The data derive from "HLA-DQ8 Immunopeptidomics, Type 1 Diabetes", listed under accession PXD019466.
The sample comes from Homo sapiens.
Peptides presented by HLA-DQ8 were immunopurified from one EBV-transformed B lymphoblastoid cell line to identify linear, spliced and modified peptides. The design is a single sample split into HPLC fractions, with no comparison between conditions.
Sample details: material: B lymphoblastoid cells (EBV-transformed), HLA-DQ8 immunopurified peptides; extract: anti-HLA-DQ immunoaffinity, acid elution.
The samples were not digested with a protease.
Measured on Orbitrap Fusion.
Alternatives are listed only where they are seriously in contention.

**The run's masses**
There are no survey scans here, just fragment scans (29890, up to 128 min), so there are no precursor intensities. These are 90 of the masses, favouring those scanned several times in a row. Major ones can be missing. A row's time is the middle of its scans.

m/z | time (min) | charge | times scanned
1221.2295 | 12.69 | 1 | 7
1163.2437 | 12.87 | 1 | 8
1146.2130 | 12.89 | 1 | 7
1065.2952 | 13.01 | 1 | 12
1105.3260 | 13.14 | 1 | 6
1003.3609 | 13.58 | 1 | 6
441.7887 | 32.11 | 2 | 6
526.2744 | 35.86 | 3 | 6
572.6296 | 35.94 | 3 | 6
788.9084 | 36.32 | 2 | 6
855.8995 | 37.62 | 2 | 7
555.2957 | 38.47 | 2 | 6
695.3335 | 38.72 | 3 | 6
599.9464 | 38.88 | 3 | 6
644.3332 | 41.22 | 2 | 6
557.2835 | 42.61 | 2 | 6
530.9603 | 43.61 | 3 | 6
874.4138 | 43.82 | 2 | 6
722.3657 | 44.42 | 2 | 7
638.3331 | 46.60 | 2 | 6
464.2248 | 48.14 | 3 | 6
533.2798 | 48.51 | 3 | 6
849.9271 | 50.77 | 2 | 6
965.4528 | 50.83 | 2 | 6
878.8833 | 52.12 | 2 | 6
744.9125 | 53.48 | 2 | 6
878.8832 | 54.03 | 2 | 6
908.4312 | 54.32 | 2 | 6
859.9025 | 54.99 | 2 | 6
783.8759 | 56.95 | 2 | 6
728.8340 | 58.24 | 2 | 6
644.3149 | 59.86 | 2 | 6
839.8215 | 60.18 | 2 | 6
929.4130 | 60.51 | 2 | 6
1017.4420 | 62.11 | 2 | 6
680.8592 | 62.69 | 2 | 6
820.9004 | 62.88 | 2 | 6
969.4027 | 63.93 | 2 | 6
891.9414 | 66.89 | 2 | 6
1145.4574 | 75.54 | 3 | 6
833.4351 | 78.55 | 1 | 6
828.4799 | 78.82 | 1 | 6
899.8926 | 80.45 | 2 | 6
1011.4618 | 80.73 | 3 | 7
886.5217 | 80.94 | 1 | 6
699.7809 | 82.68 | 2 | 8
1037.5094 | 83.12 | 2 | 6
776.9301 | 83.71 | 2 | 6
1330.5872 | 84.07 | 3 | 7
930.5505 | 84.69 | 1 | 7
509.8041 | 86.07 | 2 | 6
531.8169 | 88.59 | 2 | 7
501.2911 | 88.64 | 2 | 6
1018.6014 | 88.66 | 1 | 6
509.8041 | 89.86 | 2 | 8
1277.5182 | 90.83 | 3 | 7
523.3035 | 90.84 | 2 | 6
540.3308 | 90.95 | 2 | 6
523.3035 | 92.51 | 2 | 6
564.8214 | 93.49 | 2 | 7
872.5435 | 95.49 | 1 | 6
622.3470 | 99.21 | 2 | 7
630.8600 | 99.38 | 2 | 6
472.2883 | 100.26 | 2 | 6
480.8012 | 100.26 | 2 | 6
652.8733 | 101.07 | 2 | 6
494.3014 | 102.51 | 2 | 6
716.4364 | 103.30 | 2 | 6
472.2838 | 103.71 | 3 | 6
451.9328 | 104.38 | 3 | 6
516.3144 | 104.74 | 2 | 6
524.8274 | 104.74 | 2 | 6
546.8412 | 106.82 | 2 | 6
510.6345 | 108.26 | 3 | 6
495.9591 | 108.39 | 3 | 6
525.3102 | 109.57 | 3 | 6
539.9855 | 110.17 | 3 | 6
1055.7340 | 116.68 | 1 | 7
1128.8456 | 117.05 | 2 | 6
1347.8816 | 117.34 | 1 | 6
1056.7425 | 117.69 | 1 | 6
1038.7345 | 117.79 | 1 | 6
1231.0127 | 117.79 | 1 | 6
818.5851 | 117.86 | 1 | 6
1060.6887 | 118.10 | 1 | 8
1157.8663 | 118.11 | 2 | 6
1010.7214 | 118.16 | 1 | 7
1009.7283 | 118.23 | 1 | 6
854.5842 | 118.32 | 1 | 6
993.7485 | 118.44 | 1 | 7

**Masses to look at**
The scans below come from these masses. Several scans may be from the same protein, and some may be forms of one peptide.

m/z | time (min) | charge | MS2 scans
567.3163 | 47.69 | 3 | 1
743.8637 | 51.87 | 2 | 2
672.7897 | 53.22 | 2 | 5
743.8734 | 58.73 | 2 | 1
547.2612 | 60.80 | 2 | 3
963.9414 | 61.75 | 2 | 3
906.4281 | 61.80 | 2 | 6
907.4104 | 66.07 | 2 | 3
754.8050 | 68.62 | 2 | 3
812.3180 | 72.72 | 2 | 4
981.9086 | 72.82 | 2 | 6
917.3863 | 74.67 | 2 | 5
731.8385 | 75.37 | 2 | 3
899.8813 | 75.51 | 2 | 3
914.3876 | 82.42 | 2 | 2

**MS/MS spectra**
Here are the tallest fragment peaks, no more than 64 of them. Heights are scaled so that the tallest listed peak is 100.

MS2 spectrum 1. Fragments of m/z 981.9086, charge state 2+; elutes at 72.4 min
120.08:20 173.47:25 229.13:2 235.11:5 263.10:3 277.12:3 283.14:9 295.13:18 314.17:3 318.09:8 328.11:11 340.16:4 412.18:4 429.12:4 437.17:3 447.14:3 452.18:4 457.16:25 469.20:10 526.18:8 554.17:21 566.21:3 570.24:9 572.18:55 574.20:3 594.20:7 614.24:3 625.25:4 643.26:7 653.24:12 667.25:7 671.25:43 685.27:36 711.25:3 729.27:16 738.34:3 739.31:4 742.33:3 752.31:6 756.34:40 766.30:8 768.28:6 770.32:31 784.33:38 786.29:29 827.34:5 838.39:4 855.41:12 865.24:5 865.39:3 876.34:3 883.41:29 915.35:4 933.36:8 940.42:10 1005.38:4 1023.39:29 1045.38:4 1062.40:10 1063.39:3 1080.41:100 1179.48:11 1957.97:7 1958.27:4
Peptide: LPDDEDVVGPGQESDDFE, 90%
Peak identities:
- Imm-F, 120.08
- internal DF-28, 235.11
- internal DF, 263.10
- y2-18, 277.12
- internal PGQ, 283.14
- y2, 295.13
- internal DVV, 314.17
- internal SDD, 318.09
- internal PDD, 328.11
- internal GPGQ, 340.16
- internal PGQE, 412.18
- internal ESDD, 447.14
- internal PDDE, 457.16
- b5, 570.24
- internal PDDED, 572.18
- y5-18, 594.20
- internal PGQESD, 614.24
- b6-18, 667.25
- internal PDDEDV, 671.25
- b6, 685.27
- a7, 756.34
- b7, 784.33
- a8, 855.41
- b8-18, 865.39
- b8, 883.41
- b9, 940.42
- y9-18, 1005.38
- y9, 1023.39
- y10-18, 1062.40
- y10-17, 1063.39
- y10, 1080.41
- y11, 1179.48

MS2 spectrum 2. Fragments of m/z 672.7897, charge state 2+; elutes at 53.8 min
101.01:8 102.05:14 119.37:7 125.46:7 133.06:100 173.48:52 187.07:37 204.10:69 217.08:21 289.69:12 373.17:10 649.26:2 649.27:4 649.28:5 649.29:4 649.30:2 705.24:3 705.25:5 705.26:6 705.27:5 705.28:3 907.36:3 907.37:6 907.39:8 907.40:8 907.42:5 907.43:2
Peptide: none found

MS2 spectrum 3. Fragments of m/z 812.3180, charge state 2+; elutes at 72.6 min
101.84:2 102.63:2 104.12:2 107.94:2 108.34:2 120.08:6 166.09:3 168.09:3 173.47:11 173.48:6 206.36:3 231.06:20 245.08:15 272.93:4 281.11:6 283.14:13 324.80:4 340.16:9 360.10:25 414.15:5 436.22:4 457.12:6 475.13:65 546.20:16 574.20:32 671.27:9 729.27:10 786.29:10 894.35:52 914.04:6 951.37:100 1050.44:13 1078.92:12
Peptide: DDEDVVGPGQESDDF, 99%
Peak identities:
- Imm-F, 120.08
- y1, 166.09
- b2, 231.06
- internal DE, 245.08
- y2, 281.11
- internal PGQ, 283.14
- internal GPGQ, 340.16
- b3, 360.10
- b4-18, 457.12
- b4, 475.13
- a5, 546.20
- b5, 574.20
- y8, 894.35
- y9, 951.37
- y10, 1050.44

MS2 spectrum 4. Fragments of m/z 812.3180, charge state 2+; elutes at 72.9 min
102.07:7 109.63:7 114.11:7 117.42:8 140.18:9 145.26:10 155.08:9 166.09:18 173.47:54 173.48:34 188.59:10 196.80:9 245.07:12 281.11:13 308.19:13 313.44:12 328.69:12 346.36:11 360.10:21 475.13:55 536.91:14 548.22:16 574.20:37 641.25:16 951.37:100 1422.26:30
Same precursor as scan 3 and at about the same time. Shared peaks include that scan's b3, b4, b5, y1, y2 and y9.
Peptide: DDEDVVGPGQESDDF, 90%
Peak identities:
- internal GP, 155.08
- y1, 166.09
- internal DE, 245.07
- y2, 281.11
- b3, 360.10
- b4, 475.13
- b5, 574.20
- y9, 951.37

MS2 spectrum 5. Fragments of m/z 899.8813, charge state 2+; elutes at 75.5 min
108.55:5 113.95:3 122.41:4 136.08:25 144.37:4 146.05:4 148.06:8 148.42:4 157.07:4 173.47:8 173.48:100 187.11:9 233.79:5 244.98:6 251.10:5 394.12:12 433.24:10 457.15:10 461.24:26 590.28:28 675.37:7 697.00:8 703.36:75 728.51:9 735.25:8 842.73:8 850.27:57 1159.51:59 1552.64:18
Peptide: IPSYIEPEDDYDDVE, 90%
Peak identities:
- Imm-Y, 136.08
- y1, 148.06
- internal DDY, 394.12
- a4, 433.24
- internal PEDD, 457.15
- b4, 461.24
- internal PSYIE, 590.28
- a6, 675.37
- b6, 703.36
- internal PEDDYD, 735.25
- b10, 1159.51
- b13, 1552.64

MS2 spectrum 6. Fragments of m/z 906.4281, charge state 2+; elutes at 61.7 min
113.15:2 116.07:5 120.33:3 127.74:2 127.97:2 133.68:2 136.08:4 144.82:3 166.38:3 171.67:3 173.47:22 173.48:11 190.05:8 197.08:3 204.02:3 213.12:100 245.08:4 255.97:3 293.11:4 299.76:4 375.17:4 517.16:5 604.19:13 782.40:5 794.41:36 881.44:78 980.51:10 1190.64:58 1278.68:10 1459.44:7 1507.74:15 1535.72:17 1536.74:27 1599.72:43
Peptide: [Acetyl]-M[Oxidation]DETSPLVSPERAQPP, 90%
Peak identities:
- y1, 116.07
- b1, 190.05
- y2, 213.12
- internal DE, 245.08
- b4-18, 517.16
- b5-18, 604.19
- y7, 794.41
- y8, 881.44
- y9, 980.51
- y11, 1190.64
- b14-64, 1535.72
- b14-64 13C, 1536.74
- b14, 1599.72

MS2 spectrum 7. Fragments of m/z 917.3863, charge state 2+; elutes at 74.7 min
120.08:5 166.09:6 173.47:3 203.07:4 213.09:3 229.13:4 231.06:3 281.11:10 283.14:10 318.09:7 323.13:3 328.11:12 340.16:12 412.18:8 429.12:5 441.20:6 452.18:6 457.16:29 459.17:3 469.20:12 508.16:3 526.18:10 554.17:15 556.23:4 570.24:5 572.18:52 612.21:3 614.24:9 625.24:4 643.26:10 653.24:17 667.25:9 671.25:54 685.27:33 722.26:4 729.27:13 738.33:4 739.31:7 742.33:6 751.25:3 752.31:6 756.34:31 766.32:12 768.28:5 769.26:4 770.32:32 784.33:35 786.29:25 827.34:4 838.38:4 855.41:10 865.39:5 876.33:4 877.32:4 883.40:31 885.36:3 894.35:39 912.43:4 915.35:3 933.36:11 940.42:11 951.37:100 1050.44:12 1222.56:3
Relative to scan 1, this peptide measures about 129.04 Da lighter. The peaks in common include that scan's b5, b6, b7, b8 and b9. Shifted by that mass: that scan's y2 to 166.09 (y1 here), y9 to 894.35 (y8 here), y10 to 951.37 (y9 here), y11 to 1050.44 (y10 here).
Peptide: LPDDEDVVGPGQESDDF, 99%
Peak identities:
- Imm-F, 120.08
- y1, 166.09
- internal SD, 203.07
- internal PD, 213.09
- internal DD, 231.06
- y2, 281.11
- internal PGQ, 283.14
- internal SDD, 318.09
- internal PDD, 328.11
- internal GPGQ, 340.16
- internal PGQE, 412.18
- b4, 441.20
- internal PDDE, 457.16
- internal DEDV, 459.17
- b5, 570.24
- internal PDDED, 572.18
- y5, 612.21
- internal PGQESD, 614.24
- b6-18, 667.25
- internal PDDEDV, 671.25
- b6, 685.27
- y6-18, 722.26
- a7, 756.34
- b7-18, 766.32
- b7, 784.33
- a8, 855.41
- b8-18, 865.39
- y8-18, 876.33
- y8-17, 877.32
- b8, 883.40
- y8, 894.35
- a9, 912.43
- y9-18, 933.36
- b9, 940.42
- y9, 951.37
- y10, 1050.44
- b12, 1222.56

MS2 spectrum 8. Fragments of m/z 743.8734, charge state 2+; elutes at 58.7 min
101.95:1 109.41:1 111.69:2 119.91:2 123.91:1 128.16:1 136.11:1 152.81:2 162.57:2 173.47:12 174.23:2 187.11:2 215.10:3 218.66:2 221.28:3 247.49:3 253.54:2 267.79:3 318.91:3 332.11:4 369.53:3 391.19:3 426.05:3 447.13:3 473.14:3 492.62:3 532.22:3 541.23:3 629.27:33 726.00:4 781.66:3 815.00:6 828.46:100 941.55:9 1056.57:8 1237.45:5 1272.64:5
Peptide: VDSEDLPLNISRE, 90%
Peak identities:
- a2, 187.11
- b2, 215.10
- internal DSE, 332.11
- y3, 391.19
- internal DSED, 447.13
- y7, 828.46
- y8, 941.55
- y9, 1056.57
- y11, 1272.64

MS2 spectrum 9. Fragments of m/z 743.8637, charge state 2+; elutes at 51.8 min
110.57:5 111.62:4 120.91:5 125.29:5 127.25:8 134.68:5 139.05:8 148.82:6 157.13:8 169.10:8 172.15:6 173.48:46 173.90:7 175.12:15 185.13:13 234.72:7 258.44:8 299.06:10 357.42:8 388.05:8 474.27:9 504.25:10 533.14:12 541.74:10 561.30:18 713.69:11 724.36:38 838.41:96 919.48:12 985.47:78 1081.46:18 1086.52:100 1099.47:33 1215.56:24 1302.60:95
Peptide: LASETFNYSAIDR, 99%
Peak identities:
- a2, 157.13
- y1, 175.12
- b2, 185.13
- y4, 474.27
- y5, 561.30
- y6, 724.36
- y7, 838.41
- y8, 985.47
- y9, 1086.52
- y10, 1215.56
- y11, 1302.60

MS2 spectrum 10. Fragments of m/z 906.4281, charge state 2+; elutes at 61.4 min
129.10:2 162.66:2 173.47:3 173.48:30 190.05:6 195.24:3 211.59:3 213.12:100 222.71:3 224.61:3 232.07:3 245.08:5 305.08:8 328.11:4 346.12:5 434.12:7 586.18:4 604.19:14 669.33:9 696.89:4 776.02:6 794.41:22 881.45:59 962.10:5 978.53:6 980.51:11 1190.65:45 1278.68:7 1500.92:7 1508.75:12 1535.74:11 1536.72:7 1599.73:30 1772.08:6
The same precursor as scan 6 and at about the same time. Shared peaks include scan 6's b1, b14, y2, y7, y8, y9 and y11.
Peptide: [Acetyl]-M[Oxidation]DETSPLVSPERAQPP, 99%
Peak identities:
- b1, 190.05
- y2, 213.12
- internal DE, 245.08
- b2, 305.08
- internal DET-18, 328.11
- internal DET, 346.12
- b3, 434.12
- b5-18, 604.19
- y7, 794.41
- y8, 881.45
- y9, 980.51
- y11, 1190.65
- b14, 1599.73

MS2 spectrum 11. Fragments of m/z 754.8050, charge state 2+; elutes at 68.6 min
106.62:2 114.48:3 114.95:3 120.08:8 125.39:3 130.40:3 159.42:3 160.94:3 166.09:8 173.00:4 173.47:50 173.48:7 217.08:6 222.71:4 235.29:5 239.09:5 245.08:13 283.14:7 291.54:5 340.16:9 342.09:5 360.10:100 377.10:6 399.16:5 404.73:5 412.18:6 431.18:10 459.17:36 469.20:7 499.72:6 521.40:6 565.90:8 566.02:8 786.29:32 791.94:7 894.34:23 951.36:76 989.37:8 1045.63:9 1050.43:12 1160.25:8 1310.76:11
Relative to scan 3, the neutral mass is about 115.03 Da lighter. Recurring here: that scan's y1, y8, y9 and y10. Shifted by that mass: that scan's b3 to 245.08 (b2 here), b4 to 360.10 (b3 here), b5 to 459.17 (b4 here).
Peptide: DEDVVGPGQESDDF, 90%
Peak identities:
- Imm-F, 120.08
- y1, 166.09
- a2, 217.08
- b2, 245.08
- internal PGQ, 283.14
- internal GPGQ, 340.16
- b3-18, 342.09
- b3, 360.10
- internal PGQE, 412.18
- a4, 431.18
- b4, 459.17
- y8, 894.34
- y9, 951.36
- y10, 1050.43

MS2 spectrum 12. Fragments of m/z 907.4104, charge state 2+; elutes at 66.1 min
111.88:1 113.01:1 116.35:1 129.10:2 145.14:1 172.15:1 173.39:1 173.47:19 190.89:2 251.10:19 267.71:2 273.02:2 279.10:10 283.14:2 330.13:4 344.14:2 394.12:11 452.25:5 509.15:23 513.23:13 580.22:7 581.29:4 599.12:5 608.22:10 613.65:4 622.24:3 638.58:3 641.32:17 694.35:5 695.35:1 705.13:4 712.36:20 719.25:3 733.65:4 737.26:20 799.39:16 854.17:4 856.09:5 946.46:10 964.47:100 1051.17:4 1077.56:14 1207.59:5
Peptide: DYDDVEIPANTEKASF, 99%
Peak identities:
- a2, 251.10
- b2, 279.10
- internal PAN, 283.14
- internal DDV, 330.13
- internal DVE, 344.14
- b3, 394.12
- y4, 452.25
- b4, 509.15
- internal PANTE, 513.23
- a5, 580.22
- y5, 581.29
- b5, 608.22
- internal PANTEK, 641.32
- b6-18, 719.25
- b6, 737.26
- y9-18, 946.46
- y9, 964.47
- y10, 1077.56

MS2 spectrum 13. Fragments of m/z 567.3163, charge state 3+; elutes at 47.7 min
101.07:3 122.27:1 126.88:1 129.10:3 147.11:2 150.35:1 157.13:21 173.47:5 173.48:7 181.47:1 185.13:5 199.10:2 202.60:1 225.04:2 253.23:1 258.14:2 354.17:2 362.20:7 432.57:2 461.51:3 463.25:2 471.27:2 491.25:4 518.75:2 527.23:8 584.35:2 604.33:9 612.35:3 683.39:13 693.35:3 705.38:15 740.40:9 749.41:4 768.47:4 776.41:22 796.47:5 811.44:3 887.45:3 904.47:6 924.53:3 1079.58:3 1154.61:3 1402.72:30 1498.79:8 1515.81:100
Peptide: ALIDRNIQATLESQK, 99%
Peak identities:
- Imm-Q, 101.07
- y1-18, 129.10
- y1, 147.11
- a2, 157.13
- b2, 185.13
- y2-17, 258.14
- y3, 362.20
- y4, 491.25
- y5, 604.33
- b6, 683.39
- y12-17(2+), 693.35
- y6, 705.38
- y13-18(2+), 749.41
- a7, 768.47
- y7, 776.41
- b7, 796.47
- y8-17, 887.45
- y8, 904.47
- b8, 924.53
- b10-17, 1079.58
- y12, 1402.72
- y13-17, 1498.79
- y13, 1515.81

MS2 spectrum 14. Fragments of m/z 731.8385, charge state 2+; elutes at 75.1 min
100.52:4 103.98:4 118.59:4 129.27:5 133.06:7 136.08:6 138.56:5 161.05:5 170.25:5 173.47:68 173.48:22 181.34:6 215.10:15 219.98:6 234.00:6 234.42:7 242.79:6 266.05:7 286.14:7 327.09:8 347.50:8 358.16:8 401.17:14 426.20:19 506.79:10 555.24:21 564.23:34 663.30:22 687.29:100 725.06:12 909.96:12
Peptide: DVADYVIPAQEEN, 99%
Peak identities:
- y1, 133.06
- Imm-Y, 136.08
- b2, 215.10
- b3, 286.14
- b4, 401.17
- internal PAQE, 426.20
- internal PAQEE, 555.24
- b5, 564.23
- b6, 663.30
- y6, 687.29

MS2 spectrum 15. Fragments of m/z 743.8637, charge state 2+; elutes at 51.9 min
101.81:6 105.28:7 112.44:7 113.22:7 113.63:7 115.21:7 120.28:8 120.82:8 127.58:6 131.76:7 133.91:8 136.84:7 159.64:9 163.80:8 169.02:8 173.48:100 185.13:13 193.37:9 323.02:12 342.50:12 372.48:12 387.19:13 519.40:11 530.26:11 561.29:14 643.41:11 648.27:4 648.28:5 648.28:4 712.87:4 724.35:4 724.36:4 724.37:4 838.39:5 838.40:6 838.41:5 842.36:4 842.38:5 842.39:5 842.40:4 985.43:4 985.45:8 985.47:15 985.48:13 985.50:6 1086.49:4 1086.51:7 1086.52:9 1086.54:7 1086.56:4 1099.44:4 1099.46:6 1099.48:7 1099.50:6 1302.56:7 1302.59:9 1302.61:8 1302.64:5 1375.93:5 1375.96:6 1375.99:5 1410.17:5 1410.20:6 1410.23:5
Same precursor as scan 9 and at about the same time. The peaks in common include that scan's b2, y5, y6, y7, y8, y9 and y11.
Peptide: LASETFNYSAIDR, 90%
Peak identities:
- b2, 185.13
- y5, 561.29
- y6, 724.36
- y7, 838.40
- y8, 985.47
- y9, 1086.52
- y11, 1302.59

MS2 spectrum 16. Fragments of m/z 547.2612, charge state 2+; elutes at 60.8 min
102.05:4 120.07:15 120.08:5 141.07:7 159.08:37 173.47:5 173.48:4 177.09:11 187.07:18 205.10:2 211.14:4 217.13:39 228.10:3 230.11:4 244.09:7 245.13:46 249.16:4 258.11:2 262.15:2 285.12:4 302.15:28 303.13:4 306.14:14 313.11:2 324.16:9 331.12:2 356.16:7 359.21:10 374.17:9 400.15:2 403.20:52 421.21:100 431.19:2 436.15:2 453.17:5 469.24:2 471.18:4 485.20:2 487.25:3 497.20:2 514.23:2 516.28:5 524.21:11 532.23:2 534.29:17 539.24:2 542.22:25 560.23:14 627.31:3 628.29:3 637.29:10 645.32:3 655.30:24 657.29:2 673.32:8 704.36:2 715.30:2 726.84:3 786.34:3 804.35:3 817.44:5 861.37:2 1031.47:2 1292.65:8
Peptide: GEGSSAAIPFGT, 99%
Peak identities:
- y1-18, 102.05
- y1, 120.07
- Imm-F, 120.08
- a2, 159.08
- y2, 177.09
- b2, 187.07
- internal FG, 205.10
- internal IP, 211.14
- internal PF-28, 217.13
- internal SAA, 230.11
- b3, 244.09
- internal PF, 245.13
- internal PFG, 302.15
- a4, 303.13
- y3-18, 306.14
- b4-18, 313.11
- y3, 324.16
- b4, 331.12
- b5-18, 400.15
- y4-18, 403.20
- y4, 421.21
- b6-18, 471.18
- y5-18, 516.28
- a7, 532.23
- y5, 534.29
- b7-18, 542.22
- b7, 560.23
- a8, 645.32
- b8-18, 655.30
- b8, 673.32

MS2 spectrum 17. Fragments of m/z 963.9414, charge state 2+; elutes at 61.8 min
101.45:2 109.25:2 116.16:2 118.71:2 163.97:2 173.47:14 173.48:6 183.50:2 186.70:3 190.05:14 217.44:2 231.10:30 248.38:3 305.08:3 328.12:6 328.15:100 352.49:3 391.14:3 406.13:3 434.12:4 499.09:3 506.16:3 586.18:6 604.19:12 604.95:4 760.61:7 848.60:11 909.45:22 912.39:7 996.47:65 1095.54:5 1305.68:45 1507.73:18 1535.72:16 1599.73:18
Compared with scan 6, the neutral mass is about 115.03 Da heavier. The peaks in common include scan 6's b1 and b14. Moved by the same mass: that scan's y1 to 231.10 (y2 here), y2 to 328.15 (y3 here), y7 to 909.45 (y8 here), y8 to 996.47 (y9 here), y9 to 1095.54 (y10 here).
Peptide: [Acetyl]-M[Oxidation]DETSPLVSPERAQPPD, 99%
Peak identities:
- b1, 190.05
- y2, 231.10
- b2, 305.08
- y3, 328.15
- a3, 406.13
- b3, 434.12
- b5-18, 604.19
- y8, 909.45
- y9, 996.47
- y10, 1095.54
- y12, 1305.68
- b14-64, 1535.72
- b14, 1599.73

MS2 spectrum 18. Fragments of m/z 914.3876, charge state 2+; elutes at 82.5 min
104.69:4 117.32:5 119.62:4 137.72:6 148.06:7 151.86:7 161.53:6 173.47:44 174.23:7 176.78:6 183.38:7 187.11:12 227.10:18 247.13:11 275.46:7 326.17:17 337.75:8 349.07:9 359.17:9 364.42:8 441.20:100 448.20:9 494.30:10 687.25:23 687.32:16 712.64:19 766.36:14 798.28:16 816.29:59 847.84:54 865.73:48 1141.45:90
Peptide: DPESEEEPDLPEVDVE, 90%
Peak identities:
- y1, 148.06
- y2, 247.13
- internal PDL, 326.17
- internal PEVD, 441.20
- b6, 687.25
- y6, 687.32
- b7-18, 798.28
- b7, 816.29
- b10, 1141.45

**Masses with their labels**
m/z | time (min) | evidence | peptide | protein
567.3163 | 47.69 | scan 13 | ALIDRNIQATLESQK | TNFAIP3
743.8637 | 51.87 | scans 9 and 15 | LASETFNYSAIDR | PI4K2A
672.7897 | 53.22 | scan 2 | unassigned | -
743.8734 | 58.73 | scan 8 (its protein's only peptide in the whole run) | VDSEDLPLNISRE | HSP90AA1 (or a close relative) (rests on one peptide)
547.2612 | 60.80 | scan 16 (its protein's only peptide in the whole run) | GEGSSAAIPFGT | TM9SF2 (rests on one peptide)
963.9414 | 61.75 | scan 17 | [Acetyl]-M[Oxidation]DETSPLVSPERAQPPD | PI4K2A
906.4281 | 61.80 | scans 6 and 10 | [Acetyl]-M[Oxidation]DETSPLVSPERAQPP | PI4K2A
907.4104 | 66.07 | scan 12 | DYDDVEIPANTEKASF | SCIMP
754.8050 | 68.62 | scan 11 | DEDVVGPGQESDDF | SDC4
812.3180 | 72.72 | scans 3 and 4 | DDEDVVGPGQESDDF | SDC4
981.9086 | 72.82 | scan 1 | LPDDEDVVGPGQESDDFE | SDC4
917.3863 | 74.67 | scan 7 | LPDDEDVVGPGQESDDF | SDC4
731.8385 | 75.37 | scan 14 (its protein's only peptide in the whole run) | DVADYVIPAQEEN | P2RX4 (rests on one peptide)
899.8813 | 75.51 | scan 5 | IPSYIEPEDDYDDVE | SCIMP
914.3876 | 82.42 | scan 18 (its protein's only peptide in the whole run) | DPESEEEPDLPEVDVE | IFNAR2 (rests on one peptide)

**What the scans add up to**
- Scans 1, 3, 4, 7 and 11: 4 peptides of Syndecan-4 (SDC4, P31431). These scans cover residues 42-59 of its 198 residues.
- Scans 5 and 12: 2 peptides of SLP adapter and CSK-interacting membrane protein (SCIMP, Q6UWF3). These scans cover residues 121-145 of its 145 residues.
- Scans 6, 9, 10, 15 and 17: 3 peptides of Phosphatidylinositol 4-kinase type 2-alpha (PI4K2A, Q9BTU6). These scans cover residues 1-17 and 216-228 of its 479 residues.